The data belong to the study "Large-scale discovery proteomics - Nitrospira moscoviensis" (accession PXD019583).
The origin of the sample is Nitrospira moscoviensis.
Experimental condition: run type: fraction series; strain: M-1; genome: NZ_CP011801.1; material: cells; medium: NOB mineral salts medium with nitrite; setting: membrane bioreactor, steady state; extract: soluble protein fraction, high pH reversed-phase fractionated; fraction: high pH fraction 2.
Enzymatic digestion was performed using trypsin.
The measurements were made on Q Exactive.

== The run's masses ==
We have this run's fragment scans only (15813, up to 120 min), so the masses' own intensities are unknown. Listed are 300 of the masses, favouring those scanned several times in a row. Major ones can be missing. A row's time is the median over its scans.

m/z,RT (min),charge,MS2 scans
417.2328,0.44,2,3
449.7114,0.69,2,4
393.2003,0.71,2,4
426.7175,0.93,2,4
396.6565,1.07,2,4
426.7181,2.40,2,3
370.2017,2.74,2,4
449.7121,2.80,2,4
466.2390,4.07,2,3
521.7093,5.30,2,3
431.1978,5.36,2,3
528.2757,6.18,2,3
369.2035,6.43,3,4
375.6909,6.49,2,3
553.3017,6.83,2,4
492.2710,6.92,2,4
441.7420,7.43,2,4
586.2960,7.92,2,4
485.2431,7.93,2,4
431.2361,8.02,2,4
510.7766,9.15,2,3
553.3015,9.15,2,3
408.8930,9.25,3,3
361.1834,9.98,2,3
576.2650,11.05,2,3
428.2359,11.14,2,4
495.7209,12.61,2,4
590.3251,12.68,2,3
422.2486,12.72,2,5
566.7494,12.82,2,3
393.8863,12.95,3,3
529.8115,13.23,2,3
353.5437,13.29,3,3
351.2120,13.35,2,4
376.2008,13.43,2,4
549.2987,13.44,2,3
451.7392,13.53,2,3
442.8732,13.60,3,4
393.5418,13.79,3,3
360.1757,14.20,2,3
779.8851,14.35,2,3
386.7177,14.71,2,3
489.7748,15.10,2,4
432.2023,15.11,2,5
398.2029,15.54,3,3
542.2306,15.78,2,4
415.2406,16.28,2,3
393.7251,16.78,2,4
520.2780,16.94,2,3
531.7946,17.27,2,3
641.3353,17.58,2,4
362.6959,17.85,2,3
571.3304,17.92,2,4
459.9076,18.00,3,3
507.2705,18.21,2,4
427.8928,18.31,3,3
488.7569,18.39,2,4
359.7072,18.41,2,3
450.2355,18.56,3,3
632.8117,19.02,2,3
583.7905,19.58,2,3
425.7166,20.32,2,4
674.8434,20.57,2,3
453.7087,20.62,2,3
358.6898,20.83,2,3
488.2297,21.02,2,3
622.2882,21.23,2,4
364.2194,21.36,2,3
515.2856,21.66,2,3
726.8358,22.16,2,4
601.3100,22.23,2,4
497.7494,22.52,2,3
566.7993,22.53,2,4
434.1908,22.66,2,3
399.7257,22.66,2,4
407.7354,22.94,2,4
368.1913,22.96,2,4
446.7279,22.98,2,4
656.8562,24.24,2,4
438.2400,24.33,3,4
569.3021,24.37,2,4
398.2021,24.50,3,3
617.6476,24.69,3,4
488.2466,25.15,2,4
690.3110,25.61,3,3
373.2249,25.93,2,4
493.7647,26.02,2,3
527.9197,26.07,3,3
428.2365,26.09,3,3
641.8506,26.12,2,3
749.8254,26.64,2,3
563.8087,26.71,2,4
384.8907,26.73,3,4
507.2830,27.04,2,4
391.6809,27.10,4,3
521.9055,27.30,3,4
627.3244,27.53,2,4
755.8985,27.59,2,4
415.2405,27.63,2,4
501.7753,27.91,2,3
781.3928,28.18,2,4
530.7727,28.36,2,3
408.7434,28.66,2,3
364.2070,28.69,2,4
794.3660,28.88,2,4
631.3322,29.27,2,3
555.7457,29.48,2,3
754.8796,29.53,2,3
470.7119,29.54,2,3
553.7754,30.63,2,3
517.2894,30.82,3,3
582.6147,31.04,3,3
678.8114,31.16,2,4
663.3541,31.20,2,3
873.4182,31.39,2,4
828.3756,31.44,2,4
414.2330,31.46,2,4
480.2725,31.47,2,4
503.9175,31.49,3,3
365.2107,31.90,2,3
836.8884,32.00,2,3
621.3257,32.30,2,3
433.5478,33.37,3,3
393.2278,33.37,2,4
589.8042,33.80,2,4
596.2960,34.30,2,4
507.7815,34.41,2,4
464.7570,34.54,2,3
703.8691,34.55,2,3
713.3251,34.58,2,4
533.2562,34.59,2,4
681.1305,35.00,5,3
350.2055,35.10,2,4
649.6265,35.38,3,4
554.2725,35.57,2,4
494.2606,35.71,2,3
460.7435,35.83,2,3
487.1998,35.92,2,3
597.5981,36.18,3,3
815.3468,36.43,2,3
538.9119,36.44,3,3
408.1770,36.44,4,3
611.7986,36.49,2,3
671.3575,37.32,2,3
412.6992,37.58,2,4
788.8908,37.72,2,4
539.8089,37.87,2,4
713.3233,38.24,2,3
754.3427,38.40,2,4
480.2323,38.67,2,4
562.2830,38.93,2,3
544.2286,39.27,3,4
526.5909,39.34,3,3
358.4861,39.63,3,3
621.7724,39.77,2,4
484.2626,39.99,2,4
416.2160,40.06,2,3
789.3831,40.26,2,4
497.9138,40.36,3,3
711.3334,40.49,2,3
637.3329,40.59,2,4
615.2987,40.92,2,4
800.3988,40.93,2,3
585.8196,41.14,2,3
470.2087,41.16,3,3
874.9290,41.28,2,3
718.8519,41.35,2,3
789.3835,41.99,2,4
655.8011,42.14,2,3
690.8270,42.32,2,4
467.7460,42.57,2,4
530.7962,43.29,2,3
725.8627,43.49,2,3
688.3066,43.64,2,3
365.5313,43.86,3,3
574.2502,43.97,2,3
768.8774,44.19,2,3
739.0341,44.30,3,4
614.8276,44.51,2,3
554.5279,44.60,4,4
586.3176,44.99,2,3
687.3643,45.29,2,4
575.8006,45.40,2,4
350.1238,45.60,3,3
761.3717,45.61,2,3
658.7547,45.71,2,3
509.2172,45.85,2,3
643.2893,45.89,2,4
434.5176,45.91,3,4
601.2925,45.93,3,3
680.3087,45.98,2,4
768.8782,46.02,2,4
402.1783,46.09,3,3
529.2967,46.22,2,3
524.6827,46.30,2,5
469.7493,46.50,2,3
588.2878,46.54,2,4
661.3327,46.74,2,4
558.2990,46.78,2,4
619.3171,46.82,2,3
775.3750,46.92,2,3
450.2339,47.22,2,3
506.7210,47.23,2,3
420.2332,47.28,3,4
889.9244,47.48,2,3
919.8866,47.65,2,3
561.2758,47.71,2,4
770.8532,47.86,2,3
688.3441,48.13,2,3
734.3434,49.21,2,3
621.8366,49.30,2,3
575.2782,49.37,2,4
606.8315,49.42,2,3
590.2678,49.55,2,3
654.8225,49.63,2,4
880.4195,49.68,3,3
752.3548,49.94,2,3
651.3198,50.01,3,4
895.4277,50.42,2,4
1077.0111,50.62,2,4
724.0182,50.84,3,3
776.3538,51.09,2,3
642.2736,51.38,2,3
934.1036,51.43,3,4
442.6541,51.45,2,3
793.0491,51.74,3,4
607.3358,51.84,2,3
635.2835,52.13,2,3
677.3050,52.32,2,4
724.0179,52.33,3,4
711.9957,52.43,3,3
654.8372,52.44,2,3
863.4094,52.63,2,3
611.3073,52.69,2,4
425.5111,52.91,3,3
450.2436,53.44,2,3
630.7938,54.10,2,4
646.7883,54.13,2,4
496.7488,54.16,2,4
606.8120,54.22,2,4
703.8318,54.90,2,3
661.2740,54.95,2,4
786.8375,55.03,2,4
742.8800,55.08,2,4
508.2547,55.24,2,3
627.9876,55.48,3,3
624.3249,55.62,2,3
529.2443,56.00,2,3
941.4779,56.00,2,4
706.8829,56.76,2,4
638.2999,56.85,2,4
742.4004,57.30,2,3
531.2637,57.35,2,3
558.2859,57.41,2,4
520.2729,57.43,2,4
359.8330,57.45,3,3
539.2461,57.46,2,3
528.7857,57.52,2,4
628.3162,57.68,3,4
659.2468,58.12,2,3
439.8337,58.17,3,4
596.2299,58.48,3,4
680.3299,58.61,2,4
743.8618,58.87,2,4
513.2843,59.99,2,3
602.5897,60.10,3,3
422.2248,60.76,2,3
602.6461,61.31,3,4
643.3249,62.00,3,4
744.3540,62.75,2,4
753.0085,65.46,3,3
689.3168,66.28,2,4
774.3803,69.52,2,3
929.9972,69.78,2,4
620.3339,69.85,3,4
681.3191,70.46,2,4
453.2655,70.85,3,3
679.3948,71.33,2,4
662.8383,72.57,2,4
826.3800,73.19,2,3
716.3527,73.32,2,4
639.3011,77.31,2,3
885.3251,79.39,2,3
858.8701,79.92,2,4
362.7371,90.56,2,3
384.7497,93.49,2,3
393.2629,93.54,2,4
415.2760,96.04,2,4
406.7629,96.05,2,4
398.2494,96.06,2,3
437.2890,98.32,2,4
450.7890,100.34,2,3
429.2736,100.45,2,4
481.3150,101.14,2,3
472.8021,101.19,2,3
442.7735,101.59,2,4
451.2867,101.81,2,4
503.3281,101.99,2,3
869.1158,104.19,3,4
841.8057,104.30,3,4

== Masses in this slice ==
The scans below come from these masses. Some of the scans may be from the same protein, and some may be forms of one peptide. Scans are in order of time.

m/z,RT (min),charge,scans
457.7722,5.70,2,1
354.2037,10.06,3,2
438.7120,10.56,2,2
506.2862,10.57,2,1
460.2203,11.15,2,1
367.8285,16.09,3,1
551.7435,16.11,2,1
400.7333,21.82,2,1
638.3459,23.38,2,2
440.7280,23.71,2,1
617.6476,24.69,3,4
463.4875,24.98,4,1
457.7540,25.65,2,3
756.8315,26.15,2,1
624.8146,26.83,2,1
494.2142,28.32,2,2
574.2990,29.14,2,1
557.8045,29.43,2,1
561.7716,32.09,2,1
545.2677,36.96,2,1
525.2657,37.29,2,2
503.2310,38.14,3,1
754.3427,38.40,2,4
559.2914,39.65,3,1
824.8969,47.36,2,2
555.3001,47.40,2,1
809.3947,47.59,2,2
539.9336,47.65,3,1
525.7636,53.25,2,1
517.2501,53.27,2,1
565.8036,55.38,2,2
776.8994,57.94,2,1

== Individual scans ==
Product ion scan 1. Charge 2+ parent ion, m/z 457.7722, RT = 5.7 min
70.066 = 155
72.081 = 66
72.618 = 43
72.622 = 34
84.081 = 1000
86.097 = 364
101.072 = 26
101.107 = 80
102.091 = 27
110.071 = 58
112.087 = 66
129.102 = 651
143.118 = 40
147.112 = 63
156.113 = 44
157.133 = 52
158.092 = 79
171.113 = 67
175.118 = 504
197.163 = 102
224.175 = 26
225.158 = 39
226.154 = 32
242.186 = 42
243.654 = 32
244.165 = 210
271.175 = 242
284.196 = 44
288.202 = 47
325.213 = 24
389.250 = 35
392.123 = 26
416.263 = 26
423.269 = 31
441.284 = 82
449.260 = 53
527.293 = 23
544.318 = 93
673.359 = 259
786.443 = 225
Explained peaks: immonium K-NH3 84.08; y1 175.12; immonium L/I 86.10; y5 673.36; y2-NH3 271.18; y6 786.44; y4 544.32; a1 101.11; y1-NH3 158.09; immonium R-NH3 112.09; precursor-NH3²⁺ 449.26; y2 288.20; b2 242.19; b2-NH3 225.16; immonium Q 101.07; y3 416.26; b2-H2O 224.18; y4-NH3 527.29
Leading candidate: KLEQQIR
Probability correct: 99%

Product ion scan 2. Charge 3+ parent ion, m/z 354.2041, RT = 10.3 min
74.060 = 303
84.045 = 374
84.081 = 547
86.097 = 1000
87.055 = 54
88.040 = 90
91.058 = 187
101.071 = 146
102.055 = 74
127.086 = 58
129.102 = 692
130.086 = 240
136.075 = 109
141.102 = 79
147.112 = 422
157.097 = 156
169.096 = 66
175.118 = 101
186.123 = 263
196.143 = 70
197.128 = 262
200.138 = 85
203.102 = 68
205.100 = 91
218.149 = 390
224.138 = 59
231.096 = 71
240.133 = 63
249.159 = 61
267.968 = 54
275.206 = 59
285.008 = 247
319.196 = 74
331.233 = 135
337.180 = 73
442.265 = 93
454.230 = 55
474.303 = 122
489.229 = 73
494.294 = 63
Explained peaks: immonium L/I 86.10; y1-H2O 129.10; immonium K-NH3 84.08; y1 147.11; y2 218.15; immonium Q-NH3 84.05; y1²⁺ 74.06; y1-NH3 130.09; immonium Q 101.07; y3 331.23; y4-NH3 442.27; immonium D 88.04; y2-H2O 200.14; b5 489.23
Leading candidate: TSKGDIQLAK
Probability correct: 90%

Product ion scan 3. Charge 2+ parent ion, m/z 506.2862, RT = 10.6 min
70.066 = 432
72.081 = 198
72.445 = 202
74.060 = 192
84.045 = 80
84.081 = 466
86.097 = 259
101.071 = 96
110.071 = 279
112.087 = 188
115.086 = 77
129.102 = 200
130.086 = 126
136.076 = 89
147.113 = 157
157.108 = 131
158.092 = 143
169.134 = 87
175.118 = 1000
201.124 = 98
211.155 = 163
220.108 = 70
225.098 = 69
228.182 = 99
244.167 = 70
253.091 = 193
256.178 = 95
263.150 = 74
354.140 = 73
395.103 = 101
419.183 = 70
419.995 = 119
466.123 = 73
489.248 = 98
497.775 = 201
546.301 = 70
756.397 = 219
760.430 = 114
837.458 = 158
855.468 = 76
Explained peaks: y1 175.12; immonium P 70.07; immonium L/I 86.10; y6 756.40; precursor-NH3²⁺ 497.78; immonium V 72.08; immonium R-NH3 112.09; b7 837.46; y1-NH3 158.09; y1-H2O 157.11; a2 228.18; immonium Q 101.07; b2 256.18; immonium Q-NH3 84.05; y7 855.47
Leading candidate: RVPQQLDR
Probability correct: 90%

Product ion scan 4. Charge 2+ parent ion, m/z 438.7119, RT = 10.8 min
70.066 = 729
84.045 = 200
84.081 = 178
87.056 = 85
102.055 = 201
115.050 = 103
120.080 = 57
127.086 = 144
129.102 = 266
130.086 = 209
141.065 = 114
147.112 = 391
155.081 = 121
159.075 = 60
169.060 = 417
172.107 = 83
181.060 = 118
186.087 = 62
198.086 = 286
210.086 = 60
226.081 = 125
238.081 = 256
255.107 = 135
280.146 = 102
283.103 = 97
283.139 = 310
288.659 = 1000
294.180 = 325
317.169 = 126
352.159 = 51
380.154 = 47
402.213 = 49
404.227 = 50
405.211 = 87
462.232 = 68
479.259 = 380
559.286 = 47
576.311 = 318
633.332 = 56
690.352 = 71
Explained peaks: y5²⁺ 288.66; immonium P 70.07; b2-H2O 169.06; y1 147.11; y4 479.26; y2 294.18; y5 576.31; int PGQ 283.14; y1-H2O 129.10; y1-NH3 130.09; a1 102.06; immonium E-H2O 84.05; immonium K-NH3 84.08; int GP-CO 127.09; y6²⁺ 317.17; b3-H2O 226.08; int GP 155.08; int GG 115.05; y5-NH3²⁺ 280.15; b4-H2O 283.10; y3-NH3 405.21; int GG-CO 87.06; y7 690.35; y4-NH3 462.23; int GQ 186.09; a2 159.08; immonium F 120.08; y6 633.33; y3-H2O 404.23; b5-H2O 380.15; y5-NH3 559.29
Leading candidate: EGGGPGQFK
Probability correct: 99%

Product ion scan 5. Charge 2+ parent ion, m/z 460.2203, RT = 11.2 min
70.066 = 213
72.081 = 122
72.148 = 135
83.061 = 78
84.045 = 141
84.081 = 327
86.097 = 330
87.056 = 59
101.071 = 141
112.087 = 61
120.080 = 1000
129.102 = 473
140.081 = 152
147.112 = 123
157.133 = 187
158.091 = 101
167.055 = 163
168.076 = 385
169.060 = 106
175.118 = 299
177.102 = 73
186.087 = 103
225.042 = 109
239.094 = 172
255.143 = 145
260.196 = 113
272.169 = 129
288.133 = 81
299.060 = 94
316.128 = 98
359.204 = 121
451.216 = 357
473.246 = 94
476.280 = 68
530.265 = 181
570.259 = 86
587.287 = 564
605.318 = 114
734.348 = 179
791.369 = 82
Explained peaks: immonium F 120.08; y6 587.29; b2-H2O 168.08; precursor-H2O²⁺ 451.22; y1 175.12; immonium P 70.07; y5 530.27; y7 734.35; y2-NH3 255.14; immonium Q-NH3 84.05; a1 101.07; y2 272.17; y3 359.20; b2-NH3 169.06; b2 186.09; a2 158.09; b3-NH3 316.13; y4 473.25; y6-NH3 570.26; y8 791.37; immonium R-NH3 112.09; immonium N 87.06
Leading candidate: QGFGGNSPR
Probability correct: 99%

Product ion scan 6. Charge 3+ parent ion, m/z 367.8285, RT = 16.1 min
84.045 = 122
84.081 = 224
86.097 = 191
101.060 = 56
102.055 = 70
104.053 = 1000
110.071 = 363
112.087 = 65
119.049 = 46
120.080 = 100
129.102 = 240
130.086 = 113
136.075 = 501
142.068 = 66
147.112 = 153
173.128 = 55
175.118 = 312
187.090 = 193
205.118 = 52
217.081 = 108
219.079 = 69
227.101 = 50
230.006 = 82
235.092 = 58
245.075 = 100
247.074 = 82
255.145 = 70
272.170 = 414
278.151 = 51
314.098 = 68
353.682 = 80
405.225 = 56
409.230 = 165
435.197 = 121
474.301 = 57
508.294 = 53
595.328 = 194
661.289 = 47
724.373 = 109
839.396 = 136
Explained peaks: immonium M 104.05; y2 272.17; immonium H 110.07; y1 175.12; y5 595.33; y3 409.23; y7 839.40; immonium E-H2O 84.05; y6 724.37; int ES 217.08; b2-H2O 245.08; int MD 247.07; y6-H2O²⁺ 353.68; immonium E 102.06; y2-NH3 255.15; int MD-CO 219.08; immonium R-NH3 112.09; a2 235.09; y4 508.29; y3²⁺ 205.12
Leading candidate: MMDESVHPR
Probability correct: 90%

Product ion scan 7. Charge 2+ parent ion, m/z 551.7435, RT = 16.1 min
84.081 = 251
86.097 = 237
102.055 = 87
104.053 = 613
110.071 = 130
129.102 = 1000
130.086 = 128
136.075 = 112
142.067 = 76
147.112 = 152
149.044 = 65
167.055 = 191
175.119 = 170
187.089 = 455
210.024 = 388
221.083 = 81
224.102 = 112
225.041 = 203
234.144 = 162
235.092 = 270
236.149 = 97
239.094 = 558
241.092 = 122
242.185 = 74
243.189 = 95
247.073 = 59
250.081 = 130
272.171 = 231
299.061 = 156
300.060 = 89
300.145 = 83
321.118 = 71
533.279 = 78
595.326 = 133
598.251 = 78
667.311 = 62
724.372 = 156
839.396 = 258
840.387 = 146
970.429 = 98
Explained peaks: immonium M 104.05; a2 235.09; y7 839.40; y2 272.17; y1 175.12; y6 724.37; y5 595.33; immonium H 110.07; y8 970.43; immonium E 102.06
Leading candidate: MMDESVHPR at M+1
Probability correct: 99%

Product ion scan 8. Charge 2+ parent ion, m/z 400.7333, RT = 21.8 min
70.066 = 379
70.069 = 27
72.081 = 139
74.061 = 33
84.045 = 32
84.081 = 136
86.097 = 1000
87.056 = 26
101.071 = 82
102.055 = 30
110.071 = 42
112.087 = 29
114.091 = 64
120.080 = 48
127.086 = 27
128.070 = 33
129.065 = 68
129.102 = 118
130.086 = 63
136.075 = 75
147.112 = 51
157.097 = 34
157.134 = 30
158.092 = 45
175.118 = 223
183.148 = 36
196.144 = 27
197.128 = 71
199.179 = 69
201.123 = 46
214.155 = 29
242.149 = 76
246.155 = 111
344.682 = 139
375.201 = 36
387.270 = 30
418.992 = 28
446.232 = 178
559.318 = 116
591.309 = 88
Explained peaks: immonium L/I 86.10; y1 175.12; y4 446.23; y5 559.32; y2 246.16; a2 101.07; b3 242.15; b2 129.07; y1-NH3 158.09; y3 375.20; immonium E-H2O 84.05; immonium E 102.06; immonium R-NH3 112.09; a3 214.16
Leading candidate: GALLAEAR
Probability correct: 99%

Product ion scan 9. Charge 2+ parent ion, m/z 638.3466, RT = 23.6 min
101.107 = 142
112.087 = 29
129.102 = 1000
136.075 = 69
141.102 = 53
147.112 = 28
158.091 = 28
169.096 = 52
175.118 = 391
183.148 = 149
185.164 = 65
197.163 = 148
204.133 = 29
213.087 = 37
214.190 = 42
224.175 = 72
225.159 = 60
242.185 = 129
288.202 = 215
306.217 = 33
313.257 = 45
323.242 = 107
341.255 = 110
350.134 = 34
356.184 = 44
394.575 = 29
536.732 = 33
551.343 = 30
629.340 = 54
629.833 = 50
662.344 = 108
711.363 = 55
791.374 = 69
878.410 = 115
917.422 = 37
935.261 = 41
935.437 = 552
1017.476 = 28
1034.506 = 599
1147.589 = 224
Explained peaks: y10 1034.51; y9 935.44; y1 175.12; y11 1147.59; a1 101.11; b2 242.19; y8 878.41; b3 341.26; y6 662.34; b3-H2O 323.24; b2-H2O 224.18; b2-NH3 225.16; precursor-H2O²⁺ 629.34; precursor-NH3²⁺ 629.83; a3 313.26; a2 214.19; y9-H2O 917.42; immonium R-NH3 112.09; y1-NH3 158.09; y10-NH3 1017.48
Leading candidate: KLVGSESTALDR
Probability correct: 99%

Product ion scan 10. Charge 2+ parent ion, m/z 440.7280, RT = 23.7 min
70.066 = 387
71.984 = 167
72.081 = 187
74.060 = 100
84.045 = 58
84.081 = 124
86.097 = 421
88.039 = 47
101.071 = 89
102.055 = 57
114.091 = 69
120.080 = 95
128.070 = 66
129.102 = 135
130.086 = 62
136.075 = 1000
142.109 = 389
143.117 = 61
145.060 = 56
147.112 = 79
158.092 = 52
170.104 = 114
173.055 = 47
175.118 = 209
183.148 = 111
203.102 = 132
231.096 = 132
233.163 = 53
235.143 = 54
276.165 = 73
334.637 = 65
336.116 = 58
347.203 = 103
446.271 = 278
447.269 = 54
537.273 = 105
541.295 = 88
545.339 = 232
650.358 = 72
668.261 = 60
Explained peaks: immonium Y 136.08; y4 446.27; y5 545.34; y1 175.12; immonium V 72.08; y3 347.20; immonium T 74.06; b3 336.12; a2 145.06; y1-NH3 158.09; b2 173.06; a1 88.04
Leading candidate: DGYVVTAR
Probability correct: 98%

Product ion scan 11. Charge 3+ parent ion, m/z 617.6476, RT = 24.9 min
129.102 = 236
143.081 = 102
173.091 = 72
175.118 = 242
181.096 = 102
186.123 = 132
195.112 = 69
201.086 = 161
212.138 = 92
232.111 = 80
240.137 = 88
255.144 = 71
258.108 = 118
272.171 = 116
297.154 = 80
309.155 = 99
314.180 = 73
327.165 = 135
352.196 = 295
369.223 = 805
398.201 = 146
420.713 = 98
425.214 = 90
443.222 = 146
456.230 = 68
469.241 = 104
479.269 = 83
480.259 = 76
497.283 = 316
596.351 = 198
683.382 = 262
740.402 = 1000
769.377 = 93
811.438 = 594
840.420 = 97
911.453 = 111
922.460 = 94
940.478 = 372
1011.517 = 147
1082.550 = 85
Explained peaks: y7 740.40; y3 369.22; y8 811.44; y9 940.48; y4 497.28; y3-NH3 352.20; y6 683.38; y1 175.12; y5 596.35; int AE 201.09; y10 1011.52; b4 443.22; int PTQA 398.20; int PTQ 327.17; b2 186.12; int QE 258.11; y2 272.17; b9 911.45; int PTQAA 469.24; int AA 143.08; int PTQ-H2O 309.16; b8²⁺ 420.71; b8 840.42; y9-H2O 922.46; b7 769.38; b4-H2O 425.21; y11 1082.55; y4-H2O 479.27; b3-NH3 297.15; y4-NH3 480.26; b3 314.18; int AE-CO 173.09; y2-NH3 255.14; int PP 195.11; b9²⁺ 456.23
Leading candidate: GKQEPTQAAEAGSVQPPR
Probability correct: 99%

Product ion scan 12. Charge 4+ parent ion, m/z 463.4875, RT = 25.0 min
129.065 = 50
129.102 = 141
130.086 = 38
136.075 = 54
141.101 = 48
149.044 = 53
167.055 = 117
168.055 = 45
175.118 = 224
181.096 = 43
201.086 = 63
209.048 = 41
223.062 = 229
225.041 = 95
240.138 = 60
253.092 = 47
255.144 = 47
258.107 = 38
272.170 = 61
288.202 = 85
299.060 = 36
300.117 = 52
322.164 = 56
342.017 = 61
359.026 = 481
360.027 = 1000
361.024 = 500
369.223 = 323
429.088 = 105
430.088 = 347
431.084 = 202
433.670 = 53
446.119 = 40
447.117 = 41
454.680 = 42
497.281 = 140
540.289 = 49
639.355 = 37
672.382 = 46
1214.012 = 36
Same neutral mass as scan 11, at another charge and at about the same time. The peaks in common include that scan's y1, y2, y3 and y4.
Explained peaks: y3 369.22; y1 175.12; y4 497.28; y2 272.17; y2-NH3 255.14
Leading candidate: GKQEPTQAAEAGSVQPPR
Probability correct: 60%

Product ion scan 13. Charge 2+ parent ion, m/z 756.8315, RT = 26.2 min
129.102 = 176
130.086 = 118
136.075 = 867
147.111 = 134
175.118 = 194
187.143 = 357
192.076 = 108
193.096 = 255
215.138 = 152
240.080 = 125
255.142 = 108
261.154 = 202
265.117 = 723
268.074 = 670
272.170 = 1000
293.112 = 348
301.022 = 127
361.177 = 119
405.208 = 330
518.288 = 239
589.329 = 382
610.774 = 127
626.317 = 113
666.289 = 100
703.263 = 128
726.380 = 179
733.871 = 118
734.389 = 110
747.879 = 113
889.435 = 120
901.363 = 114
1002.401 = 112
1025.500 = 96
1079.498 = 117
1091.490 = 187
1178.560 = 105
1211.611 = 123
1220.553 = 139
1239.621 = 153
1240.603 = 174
Explained peaks: immonium Y 136.08; a2 265.12; y7 589.33; b2 293.11; y5 405.21; y6 518.29; y3 261.15; y11 1091.49; y8 726.38; y1-H2O 129.10; y12 1220.55; y1 147.11; y12²⁺ 610.77; y9 889.44; y1-NH3 130.09; y13-H2O²⁺ 666.29
Leading candidate: YEESDYHAIGSGGK
Probability correct: 99%

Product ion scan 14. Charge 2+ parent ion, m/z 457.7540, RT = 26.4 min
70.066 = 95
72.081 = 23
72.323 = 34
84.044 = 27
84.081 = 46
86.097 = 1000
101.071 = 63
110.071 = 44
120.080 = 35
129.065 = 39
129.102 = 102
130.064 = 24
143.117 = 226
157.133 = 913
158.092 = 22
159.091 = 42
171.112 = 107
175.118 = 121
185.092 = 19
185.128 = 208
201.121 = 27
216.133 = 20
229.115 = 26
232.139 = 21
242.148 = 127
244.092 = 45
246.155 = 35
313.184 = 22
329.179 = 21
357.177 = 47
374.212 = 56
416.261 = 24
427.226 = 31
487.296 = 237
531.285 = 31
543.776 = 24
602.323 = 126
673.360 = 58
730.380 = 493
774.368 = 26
Explained peaks: immonium L/I 86.10; a2 157.13; y7 730.38; y4 487.30; int LG-CO 143.12; b2 185.13; b3 242.15; y5 602.32; y1 175.12; int LG 171.11; immonium Q 101.07; y6 673.36; y3 374.21; y7-NH3²⁺ 357.18; int GAD 244.09; int GA 129.07; y2 246.16; int DL-CO 201.12; immonium Q-NH3 84.04; int DL 229.12; b4 313.18; y1-NH3 158.09
Leading candidate: ALGADLQAR
Probability correct: 99%

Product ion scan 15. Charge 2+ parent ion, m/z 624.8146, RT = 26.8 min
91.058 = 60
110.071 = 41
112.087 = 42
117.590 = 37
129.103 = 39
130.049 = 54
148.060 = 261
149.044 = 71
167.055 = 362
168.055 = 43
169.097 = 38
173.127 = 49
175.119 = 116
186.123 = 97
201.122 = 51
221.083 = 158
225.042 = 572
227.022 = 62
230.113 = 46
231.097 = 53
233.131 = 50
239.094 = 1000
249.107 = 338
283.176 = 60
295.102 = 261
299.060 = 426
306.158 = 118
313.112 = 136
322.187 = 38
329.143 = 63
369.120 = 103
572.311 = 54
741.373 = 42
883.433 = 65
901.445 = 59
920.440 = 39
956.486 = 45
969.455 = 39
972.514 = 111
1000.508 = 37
Explained peaks: y2 249.11; y1 148.06; b9-H2O 883.43; b9 901.45; y1-H2O 130.05; b6 572.31; y2-H2O 231.10; b3 230.11; immonium R-NH3 112.09; y8 920.44; b10 1000.51
Leading candidate: AGTVSRPMTVTE
Probability correct: 98%

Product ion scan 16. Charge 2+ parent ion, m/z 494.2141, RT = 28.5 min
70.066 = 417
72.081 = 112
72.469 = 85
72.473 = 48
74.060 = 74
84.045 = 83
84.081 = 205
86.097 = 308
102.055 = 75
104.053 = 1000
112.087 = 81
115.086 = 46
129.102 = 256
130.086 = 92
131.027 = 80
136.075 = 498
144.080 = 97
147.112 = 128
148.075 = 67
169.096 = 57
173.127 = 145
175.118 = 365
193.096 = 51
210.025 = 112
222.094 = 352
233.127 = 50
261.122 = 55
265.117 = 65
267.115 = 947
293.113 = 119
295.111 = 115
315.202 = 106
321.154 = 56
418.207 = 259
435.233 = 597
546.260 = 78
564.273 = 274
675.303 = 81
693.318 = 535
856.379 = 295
Explained peaks: immonium M 104.05; a2 267.12; y3 435.23; y5 693.32; immonium Y 136.08; immonium P 70.07; y1 175.12; y6 856.38; y4 564.27; y3-NH3 418.21; int YE 293.11; b2 295.11; immonium E-H2O 84.05; y5-H2O 675.30; immonium R-NH3 112.09; y4-H2O 546.26; immonium E 102.06; int YE-CO 265.12; y2-NH3 321.15; int PY 261.12; int PY-CO 233.13
Leading candidate: MYEEPYR
Probability correct: 99%

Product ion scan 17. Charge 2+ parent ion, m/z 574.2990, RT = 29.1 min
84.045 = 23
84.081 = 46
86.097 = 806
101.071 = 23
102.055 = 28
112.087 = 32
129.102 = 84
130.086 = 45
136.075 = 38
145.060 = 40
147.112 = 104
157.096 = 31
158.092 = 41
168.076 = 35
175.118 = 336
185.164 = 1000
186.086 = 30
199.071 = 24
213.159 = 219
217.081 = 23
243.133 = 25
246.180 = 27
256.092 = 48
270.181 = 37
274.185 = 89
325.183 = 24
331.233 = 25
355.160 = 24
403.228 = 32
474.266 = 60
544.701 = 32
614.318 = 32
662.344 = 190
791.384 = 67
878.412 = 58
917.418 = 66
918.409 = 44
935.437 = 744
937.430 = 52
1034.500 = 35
Relative to scan 9, the neutral mass is about 128.10 Da lighter. Recurring here: that scan's y1, y6, y8, y9 and y10. Shifted by that mass: that scan's b3 to 213.16 (b2 here).
Explained peaks: a2 185.16; immonium L/I 86.10; y9 935.44; y1 175.12; b2 213.16; y6 662.34; int VG-CO 129.10; y7 791.38; y4 474.27; y8 878.41; y9-NH3 918.41; y1-NH3 158.09; int GS 145.06; b3 270.18; y10 1034.50; y3 403.23; immonium R-NH3 112.09; int VG 157.10; immonium E 102.06; int SE-H2O 199.07; int SE 217.08; immonium E-H2O 84.05
Leading candidate: LVGSESTALDR
Probability correct: 99%

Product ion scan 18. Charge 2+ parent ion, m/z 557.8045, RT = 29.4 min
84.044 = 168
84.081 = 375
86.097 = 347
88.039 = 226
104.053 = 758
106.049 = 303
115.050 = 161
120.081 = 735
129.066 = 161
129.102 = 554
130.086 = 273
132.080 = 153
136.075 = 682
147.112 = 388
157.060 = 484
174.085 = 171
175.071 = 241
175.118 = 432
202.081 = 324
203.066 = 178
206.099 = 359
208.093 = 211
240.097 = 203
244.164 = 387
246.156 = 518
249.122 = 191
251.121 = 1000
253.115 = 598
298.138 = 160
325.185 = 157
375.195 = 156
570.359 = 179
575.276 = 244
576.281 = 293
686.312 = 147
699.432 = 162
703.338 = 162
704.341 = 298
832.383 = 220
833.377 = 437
Explained peaks: y1-H2O 129.10; y1 147.11; y2 244.16; immonium K-NH3 84.08; immonium L/I 86.10; b2 202.08; y1-NH3 130.09; immonium D 88.04; a2 174.09; y7 699.43
Leading candidate: NSDVLVTAAPK
Probability correct: 90%

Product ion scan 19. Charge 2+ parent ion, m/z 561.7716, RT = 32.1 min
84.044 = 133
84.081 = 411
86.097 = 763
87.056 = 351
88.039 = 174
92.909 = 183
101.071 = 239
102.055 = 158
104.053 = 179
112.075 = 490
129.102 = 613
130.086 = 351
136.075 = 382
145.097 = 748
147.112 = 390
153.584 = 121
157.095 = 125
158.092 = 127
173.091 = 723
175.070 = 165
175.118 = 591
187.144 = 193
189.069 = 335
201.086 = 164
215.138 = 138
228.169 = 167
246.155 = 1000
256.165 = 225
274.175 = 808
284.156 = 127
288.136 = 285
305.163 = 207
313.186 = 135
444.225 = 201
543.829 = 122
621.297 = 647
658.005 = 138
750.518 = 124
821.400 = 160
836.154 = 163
Explained peaks: y2 246.16; immonium L/I 86.10; a2 145.10; b2 173.09; y5 621.30; y1 175.12; immonium Y 136.08; immonium D 88.04; int AE 201.09; immonium E 102.06; immonium E-H2O 84.04; y1-NH3 158.09
Leading candidate: TAESLPYDAR
Probability correct: 99%

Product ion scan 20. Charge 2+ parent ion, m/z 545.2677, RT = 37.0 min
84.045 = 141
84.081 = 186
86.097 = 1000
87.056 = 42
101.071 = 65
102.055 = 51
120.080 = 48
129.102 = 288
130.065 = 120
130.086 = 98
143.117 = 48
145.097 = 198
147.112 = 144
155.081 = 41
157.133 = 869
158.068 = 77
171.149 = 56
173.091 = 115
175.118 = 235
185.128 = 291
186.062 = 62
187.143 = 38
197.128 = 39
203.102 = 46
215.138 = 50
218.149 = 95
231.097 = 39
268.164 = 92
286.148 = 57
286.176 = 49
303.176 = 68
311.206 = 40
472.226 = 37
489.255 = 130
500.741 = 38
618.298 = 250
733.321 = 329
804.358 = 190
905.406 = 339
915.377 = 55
Explained peaks: immonium L/I 86.10; a2 157.13; y7 905.41; y5 733.32; b2 185.13; y4 618.30; y1 175.12; int TA-CO 145.10; y6 804.36; immonium E-H2O 84.05; y3 489.26; int TA 173.09; b3-H2O 268.16; y2 303.18; immonium Q 101.07; y2-NH3 286.15; immonium E 102.06; int LT 215.14; b3 286.18; int TA-H2O 155.08; int LT-H2O 197.13; y8-H2O²⁺ 500.74; int LT-CO 187.14; y3-NH3 472.23
Leading candidate: ALTADEWQR
Probability correct: 99%

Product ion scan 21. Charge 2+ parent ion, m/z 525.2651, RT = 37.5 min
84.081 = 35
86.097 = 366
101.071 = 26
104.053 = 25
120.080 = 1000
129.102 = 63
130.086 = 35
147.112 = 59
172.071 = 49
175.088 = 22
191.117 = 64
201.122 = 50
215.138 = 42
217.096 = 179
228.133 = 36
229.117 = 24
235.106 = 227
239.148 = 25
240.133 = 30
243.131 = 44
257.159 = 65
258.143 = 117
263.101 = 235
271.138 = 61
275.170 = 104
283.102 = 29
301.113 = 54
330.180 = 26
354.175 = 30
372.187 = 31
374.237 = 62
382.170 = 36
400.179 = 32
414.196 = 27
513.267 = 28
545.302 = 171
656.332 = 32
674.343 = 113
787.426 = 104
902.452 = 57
Explained peaks: immonium F 120.08; immonium L/I 86.10; b2 263.10; a2 235.11; y5 545.30; y2-NH3 258.14; y6 674.34; y2 275.17; y7 787.43; y2-H2O 257.16; y1-H2O 129.10; y3 374.24; int GNV 271.14; y1 147.11; y8 902.45; int EGN 301.11; int DL-CO 201.12; int GN 172.07; int LE 243.13; int LE-CO 215.14; int VQ 228.13; y1-NH3 130.09; immonium K-NH3 84.08; int EGNV 400.18; y6-H2O 656.33; int EGN-H2O 283.10; int LEGN 414.20; immonium Q 101.07; int DL 229.12
Leading candidate: FDLEGNVQK
Probability correct: 99%

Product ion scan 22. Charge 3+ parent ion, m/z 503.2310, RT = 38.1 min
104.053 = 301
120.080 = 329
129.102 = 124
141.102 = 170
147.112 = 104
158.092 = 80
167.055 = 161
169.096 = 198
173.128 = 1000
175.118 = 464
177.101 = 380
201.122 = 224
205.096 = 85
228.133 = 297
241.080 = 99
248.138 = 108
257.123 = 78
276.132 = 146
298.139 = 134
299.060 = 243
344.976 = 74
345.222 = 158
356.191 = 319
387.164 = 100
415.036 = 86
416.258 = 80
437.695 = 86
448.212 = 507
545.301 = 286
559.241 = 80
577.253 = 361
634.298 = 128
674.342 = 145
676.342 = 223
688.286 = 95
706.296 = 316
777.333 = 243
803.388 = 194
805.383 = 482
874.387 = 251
Explained peaks: y4 448.21; y1 175.12; y5 577.25; immonium F 120.08; b3 356.19; y6 706.30; immonium M 104.05; b2 228.13; y8 874.39; y7 777.33; int PA 169.10; int PA-CO 141.10; int QF 276.13; int PAE 298.14; b5 634.30; int QF-CO 248.14; y6-H2O 688.29; y8²⁺ 437.70; y1-NH3 158.09; y5-H2O 559.24; int QQ 257.12
Leading candidate: VQQFMPAEEGSER
Probability correct: 99%
Looks chimeric with: SIEMAEGLR (2+, m/z 503.25): b2 201.12; y3 345.22; y5 545.30; y6 676.34; y7 805.38

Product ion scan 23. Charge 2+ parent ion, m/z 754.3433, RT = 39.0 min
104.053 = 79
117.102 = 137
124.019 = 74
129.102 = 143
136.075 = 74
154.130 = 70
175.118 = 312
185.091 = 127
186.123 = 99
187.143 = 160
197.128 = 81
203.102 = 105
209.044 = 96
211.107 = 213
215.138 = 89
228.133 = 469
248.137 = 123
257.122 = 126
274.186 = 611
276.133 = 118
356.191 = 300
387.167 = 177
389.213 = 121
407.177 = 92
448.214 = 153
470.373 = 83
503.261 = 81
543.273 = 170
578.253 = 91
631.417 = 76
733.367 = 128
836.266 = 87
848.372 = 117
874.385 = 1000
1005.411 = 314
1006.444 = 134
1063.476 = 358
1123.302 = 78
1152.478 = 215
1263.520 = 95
Same neutral mass as scan 22, in a different charge state. The peaks in common include that scan's b2, b3, y1, y4 and y8.
Explained peaks: y8 874.39; b2 228.13; y9 1005.41; y1 175.12; b3 356.19; y10 1152.48; b2-NH3 211.11; y4 448.21; int QQ 257.12; int QF-CO 248.14; int QF 276.13; y11-NH3 1263.52; b4 503.26; immonium M 104.05
Leading candidate: VQQFMPAEEGSER
Probability correct: 99%

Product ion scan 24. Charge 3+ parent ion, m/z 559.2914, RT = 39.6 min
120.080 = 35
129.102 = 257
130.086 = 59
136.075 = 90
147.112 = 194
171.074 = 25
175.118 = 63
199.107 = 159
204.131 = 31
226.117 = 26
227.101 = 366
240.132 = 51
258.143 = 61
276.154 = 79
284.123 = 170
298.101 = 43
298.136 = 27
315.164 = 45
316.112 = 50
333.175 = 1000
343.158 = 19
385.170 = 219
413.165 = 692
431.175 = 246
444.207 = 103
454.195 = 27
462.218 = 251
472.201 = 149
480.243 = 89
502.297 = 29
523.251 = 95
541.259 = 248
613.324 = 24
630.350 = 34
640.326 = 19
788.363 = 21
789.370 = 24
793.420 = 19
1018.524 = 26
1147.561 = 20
Explained peaks: immonium Y 136.08; y1 175.12; y5 630.35; y4 502.30; y8 1018.52; y5-NH3 613.32; y9 1147.56; b6-H2O 640.33; y6 793.42
Leading candidate: ESALKEPQYQEVVR
Probability correct: 90%

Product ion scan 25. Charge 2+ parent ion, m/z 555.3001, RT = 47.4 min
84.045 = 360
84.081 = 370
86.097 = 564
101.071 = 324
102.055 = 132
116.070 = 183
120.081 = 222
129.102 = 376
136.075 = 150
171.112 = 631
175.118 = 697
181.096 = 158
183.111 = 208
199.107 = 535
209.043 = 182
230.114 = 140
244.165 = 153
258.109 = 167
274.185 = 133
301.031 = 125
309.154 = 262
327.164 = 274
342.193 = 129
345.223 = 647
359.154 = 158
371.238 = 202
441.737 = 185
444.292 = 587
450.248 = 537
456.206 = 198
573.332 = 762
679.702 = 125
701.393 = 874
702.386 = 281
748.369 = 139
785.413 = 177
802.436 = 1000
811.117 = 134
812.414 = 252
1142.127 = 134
Explained peaks: y7 802.44; y6 701.39; y5 573.33; y1 175.12; y3 345.22; int VA 171.11; y4 444.29; y8²⁺ 450.25; int PT 199.11; a1 84.05; immonium Q 101.07; int PTQ 327.16; int PTQ-H2O 309.15; a2 183.11; int PTQE 456.21; y8-NH3²⁺ 441.74; y7-NH3 785.41; int QE 258.11; int TQE 359.15; int PT-H2O 181.10; int TQ 230.11; y2 274.19; immonium E 102.06; y6-H2O²⁺ 342.19
Leading candidate: [Gln->pyro-Glu]-QVPTQEVAVR
Probability correct: 99%

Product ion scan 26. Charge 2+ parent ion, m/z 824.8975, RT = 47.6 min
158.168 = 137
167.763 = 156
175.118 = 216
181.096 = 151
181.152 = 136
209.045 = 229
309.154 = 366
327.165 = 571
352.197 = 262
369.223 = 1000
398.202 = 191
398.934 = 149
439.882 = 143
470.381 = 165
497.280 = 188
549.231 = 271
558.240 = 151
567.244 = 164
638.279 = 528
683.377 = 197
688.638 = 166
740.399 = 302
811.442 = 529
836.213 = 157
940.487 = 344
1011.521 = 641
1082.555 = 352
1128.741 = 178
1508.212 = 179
Against scan 11, this peptide measures about 202.14 Da lighter. The peaks in common include scan 11's y3, y4, y6, y7, y8, y9, y10 and y11. Shifted by that mass: scan 11's b7 to 567.24 (b5 here), b8 to 638.28 (b6 here).
Explained peaks: y3 369.22; y10 1011.52; int PTQ 327.17; y8 811.44; b6 638.28; int PTQ-H2O 309.15; y11 1082.56; y9 940.49; y7 740.40; b5-H2O 549.23; y3-NH3 352.20; y1 175.12; y6 683.38; int PTQA 398.20; y4 497.28; b5 567.24
Leading candidate: [Gln->pyro-Glu]-QEPTQAAEAGSVQPPR
Probability correct: 99%

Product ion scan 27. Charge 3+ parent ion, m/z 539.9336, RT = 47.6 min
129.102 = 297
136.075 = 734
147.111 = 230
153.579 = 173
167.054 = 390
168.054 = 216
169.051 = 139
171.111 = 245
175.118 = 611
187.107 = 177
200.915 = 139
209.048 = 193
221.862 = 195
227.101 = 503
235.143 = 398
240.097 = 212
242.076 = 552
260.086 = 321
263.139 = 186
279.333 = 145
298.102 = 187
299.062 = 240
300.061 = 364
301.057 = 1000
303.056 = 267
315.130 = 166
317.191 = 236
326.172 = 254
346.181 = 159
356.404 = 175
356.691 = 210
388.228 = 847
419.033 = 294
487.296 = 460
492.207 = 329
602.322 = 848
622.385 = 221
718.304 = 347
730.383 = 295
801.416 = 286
Explained peaks: y6 602.32; y4 388.23; immonium Y 136.08; y1 175.12; int PE 227.10; y5 487.30; a2 235.14; b6 718.30; b4 492.21; y7 730.38; y8 801.42; int PEV 326.17; int VA 171.11; y3 317.19; y7-H2O²⁺ 356.69; b2 263.14; int AQD 315.13
Leading candidate: YVNDPEVAQDVAAAR
Probability correct: 99%

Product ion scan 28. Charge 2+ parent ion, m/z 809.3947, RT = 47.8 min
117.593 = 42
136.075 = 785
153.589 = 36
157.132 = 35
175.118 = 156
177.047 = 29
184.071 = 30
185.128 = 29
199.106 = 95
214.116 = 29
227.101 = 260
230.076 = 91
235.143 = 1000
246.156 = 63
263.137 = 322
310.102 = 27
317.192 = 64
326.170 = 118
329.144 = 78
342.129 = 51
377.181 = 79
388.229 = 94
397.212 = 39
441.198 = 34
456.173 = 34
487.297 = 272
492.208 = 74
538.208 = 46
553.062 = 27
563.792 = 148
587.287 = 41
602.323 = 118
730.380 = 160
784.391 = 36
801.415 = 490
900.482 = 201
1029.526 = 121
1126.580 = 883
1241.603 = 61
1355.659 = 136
Same neutral mass as scan 27, in a different charge state and at about the same time. The peaks in common include scan 27's b4, y1, y3, y4, y5, y6, y7 and y8.
Explained peaks: a2 235.14; y11 1126.58; immonium Y 136.08; y8 801.42; b2 263.14; y5 487.30; int PE 227.10; y9 900.48; y7 730.38; y1 175.12; y11²⁺ 563.79; y13 1355.66; y10 1029.53; y6 602.32; int PEV 326.17; int PE-CO 199.11; y4 388.23; int ND 230.08; b3 377.18; int VND 329.14; b4 492.21; y3 317.19; y2 246.16; y12 1241.60; int DPE 342.13; y8-NH3 784.39; int DPEV 441.20; int NDPE 456.17; int VN 214.12
Leading candidate: YVNDPEVAQDVAAAR
Probability correct: 99%

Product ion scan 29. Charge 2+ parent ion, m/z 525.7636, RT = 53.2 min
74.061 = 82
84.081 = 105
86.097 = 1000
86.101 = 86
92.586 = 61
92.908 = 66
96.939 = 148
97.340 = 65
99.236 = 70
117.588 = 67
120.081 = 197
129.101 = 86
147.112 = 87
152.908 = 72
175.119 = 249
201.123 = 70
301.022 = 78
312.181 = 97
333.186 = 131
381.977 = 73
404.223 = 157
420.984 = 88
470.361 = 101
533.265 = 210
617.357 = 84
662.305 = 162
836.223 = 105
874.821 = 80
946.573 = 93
Explained peaks: immonium L/I 86.10; y1 175.12; y5 533.27; immonium F 120.08; y6 662.31; y4 404.22; y3 333.19; immonium T 74.06
Leading candidate: QFIEEAGTR
Probability correct: 99%

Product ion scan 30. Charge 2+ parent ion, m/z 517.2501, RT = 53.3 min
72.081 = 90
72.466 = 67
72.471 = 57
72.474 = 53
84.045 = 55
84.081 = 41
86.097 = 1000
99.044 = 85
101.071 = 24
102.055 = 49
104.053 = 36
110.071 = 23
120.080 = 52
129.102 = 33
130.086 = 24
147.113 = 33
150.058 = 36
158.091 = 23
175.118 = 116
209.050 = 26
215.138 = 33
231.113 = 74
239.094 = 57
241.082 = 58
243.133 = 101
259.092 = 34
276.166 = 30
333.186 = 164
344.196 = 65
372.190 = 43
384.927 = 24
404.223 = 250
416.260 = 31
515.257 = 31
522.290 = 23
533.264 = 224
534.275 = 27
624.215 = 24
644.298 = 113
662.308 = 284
Relative to scan 29, the neutral mass is about 17.03 Da lighter. The peaks in common include that scan's y1, y3, y4, y5 and y6.
Explained peaks: immonium L/I 86.10; y6 662.31; y4 404.22; y5 533.26; y3 333.19; y1 175.12; y6-H2O 644.30; int IE 243.13; a2 231.11; a3 344.20; int EE-H2O 241.08; a1 84.05; immonium F 120.08; immonium E 102.06; b3 372.19; int EE 259.09; int IE-CO 215.14; y5-H2O 515.26; y2 276.17; immonium Q 101.07; y1-NH3 158.09
Leading candidate: [Gln->pyro-Glu]-QFIEEAGTR
Probability correct: 99%

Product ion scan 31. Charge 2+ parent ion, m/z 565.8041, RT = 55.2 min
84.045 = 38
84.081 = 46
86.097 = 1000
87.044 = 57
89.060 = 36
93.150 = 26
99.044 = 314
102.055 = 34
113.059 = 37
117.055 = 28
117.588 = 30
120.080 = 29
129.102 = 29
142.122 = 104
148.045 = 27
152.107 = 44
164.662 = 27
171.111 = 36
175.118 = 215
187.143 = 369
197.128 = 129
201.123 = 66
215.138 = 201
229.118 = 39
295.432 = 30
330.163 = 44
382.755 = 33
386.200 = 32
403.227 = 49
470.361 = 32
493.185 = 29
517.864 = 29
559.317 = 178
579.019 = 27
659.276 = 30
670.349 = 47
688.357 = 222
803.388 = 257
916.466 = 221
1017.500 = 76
Explained peaks: immonium L/I 86.10; a2 187.14; y7 803.39; y6 688.36; y8 916.47; y1 175.12; b2 215.14; y5 559.32; b2-H2O 197.13; int LD-CO 201.12; y3 403.23; y6-H2O 670.35; int TLD 330.16; int LD 229.12; immonium E-H2O 84.05; immonium E 102.06; y3-NH3 386.20
Leading candidate: ITLDEGVLDR
Probability correct: 99%

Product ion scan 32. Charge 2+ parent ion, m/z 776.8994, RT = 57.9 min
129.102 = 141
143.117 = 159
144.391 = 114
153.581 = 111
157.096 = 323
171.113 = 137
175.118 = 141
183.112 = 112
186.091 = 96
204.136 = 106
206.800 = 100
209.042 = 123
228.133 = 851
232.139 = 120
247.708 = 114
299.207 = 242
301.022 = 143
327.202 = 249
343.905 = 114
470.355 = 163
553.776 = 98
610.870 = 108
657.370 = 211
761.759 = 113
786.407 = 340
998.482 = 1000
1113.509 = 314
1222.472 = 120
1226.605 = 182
Explained peaks: y10 998.48; b3 228.13; y8 786.41; b2 157.10; y11 1113.51; b4 327.20; a4 299.21; y7 657.37; y12 1226.61; int VA-CO 143.12; a2 129.10; y1 175.12; int VA 171.11; y2 232.14
Leading candidate: GVAVIDPDEGPLASGR
Probability correct: 99%

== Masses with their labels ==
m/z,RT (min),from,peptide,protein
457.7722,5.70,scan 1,KLEQQIR,histidine kinase (A0A0K2GGD8)
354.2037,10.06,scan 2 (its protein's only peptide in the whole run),TSKGDIQLAK,Phage-related protein (A0A0K2GIH4) (rests on one peptide)
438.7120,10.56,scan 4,EGGGPGQFK,Putative NHL repeat protein (A0A0K2G9Z7)
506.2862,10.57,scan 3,RVPQQLDR,Uncharacterized protein (A0A0K2GB23)
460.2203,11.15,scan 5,QGFGGNSPR,GspL periplasmic domain-containing protein (A0A0K2GC50)
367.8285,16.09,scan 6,MMDESVHPR,Uncharacterized protein (A0A0K2GII8)
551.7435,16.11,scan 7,MMDESVHPR at M+1,Uncharacterized protein (A0A0K2GII8)
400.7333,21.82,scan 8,GALLAEAR,Putative Methyltransferase (A0A0K2GJ46)
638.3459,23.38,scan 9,KLVGSESTALDR,Uncharacterized protein (A0A0K2GI29)
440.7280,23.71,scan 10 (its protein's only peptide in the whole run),DGYVVTAR,Putative Serine protease (A0A0K2G9Z8) (rests on one peptide)
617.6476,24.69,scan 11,GKQEPTQAAEAGSVQPPR,Putative NHL repeat protein (A0A0K2G9Z7)
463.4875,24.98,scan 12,GKQEPTQAAEAGSVQPPR (uncertain),"Putative NHL repeat protein (A0A0K2G9Z7), if the peptide is right"
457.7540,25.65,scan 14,ALGADLQAR,Uncharacterized protein (A0A0K2GDP4)
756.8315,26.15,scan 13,YEESDYHAIGSGGK,prcB
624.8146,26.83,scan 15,AGTVSRPMTVTE,coaBC
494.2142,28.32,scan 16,MYEEPYR,"Putative Proteasome, alpha subunit (A0A0K2G8P9)"
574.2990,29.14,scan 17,LVGSESTALDR,Uncharacterized protein (A0A0K2GI29)
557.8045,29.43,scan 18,NSDVLVTAAPK,GspL periplasmic domain-containing protein (A0A0K2GC50)
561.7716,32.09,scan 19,TAESLPYDAR,Putative Methyltransferase (A0A0K2GJ46)
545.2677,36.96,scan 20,ALTADEWQR,"Putative Proteasome, alpha subunit (A0A0K2G8P9)"
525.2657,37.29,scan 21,FDLEGNVQK,Putative NHL repeat protein (A0A0K2G9Z7)
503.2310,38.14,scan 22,VQQFMPAEEGSER,Putative NHL repeat protein (A0A0K2G9Z7)
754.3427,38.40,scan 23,VQQFMPAEEGSER,Putative NHL repeat protein (A0A0K2G9Z7)
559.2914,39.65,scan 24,ESALKEPQYQEVVR,PIN domain-containing protein (A0A0K2GFE7)
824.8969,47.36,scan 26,[Gln->pyro-Glu]-QEPTQAAEAGSVQPPR,Putative NHL repeat protein (A0A0K2G9Z7)
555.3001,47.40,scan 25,[Gln->pyro-Glu]-QVPTQEVAVR,histidine kinase (A0A0K2GGD8)
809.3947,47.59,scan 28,YVNDPEVAQDVAAAR,DUF547 domain-containing protein (A0A0K2G905)
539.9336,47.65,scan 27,YVNDPEVAQDVAAAR,DUF547 domain-containing protein (A0A0K2G905)
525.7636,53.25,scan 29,QFIEEAGTR,PIN domain-containing protein (A0A0K2GFE7)
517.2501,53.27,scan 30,[Gln->pyro-Glu]-QFIEEAGTR,PIN domain-containing protein (A0A0K2GFE7)
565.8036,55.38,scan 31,ITLDEGVLDR,PIN domain-containing protein (A0A0K2GFE7)
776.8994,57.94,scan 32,GVAVIDPDEGPLASGR,coaBC

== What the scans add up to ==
- Scans 1 and 25: 2 peptides of histidine kinase (NITMOv2_3631, A0A0K2GGD8). These scans cover residues 636-645 and 821-827 of its 1059 residues.
- Scans 4, 11, 21, 22, 23 and 26: 5 peptides of Putative NHL repeat protein (NITMOv2_1342, A0A0K2G9Z7). These scans cover residues 244-252, 356-364, 447-464 and 957-969 of its 989 residues. Scan 12 may belong here too.
- Scans 5 and 18: 2 peptides of GspL periplasmic domain-containing protein (NITMOv2_2113, A0A0K2GC50). These scans cover residues 136-146 and 309-317 of its 526 residues.
- Scans 8 and 19: 2 peptides of Putative Methyltransferase (NITMOv2_4583, A0A0K2GJ46). These scans cover residues 27-34 and 88-97 of its 206 residues.
- Scans 9 and 17: 2 peptides of Uncharacterized protein (NITMOv2_4221, A0A0K2GI29). These scans cover residues 87-98 of its 181 residues.
- Scans 15 and 32: 2 peptides of Coenzyme A biosynthesis bifunctional protein CoaBC (coaBC, A0A0K2GCB7). These scans cover residues 151-166 and 406-417 of its 417 residues.
- Scans 16 and 20: 2 peptides of Putative Proteasome, alpha subunit (NITMOv2_0804, A0A0K2G8P9). These scans cover residues 1-7 and 252-260 of its 272 residues.
- Scans 24, 29, 30 and 31: 3 peptides of PIN domain-containing protein (NITMOv2_3283, A0A0K2GFE7). These scans cover residues 19-27, 59-72 and 84-93 of its 150 residues.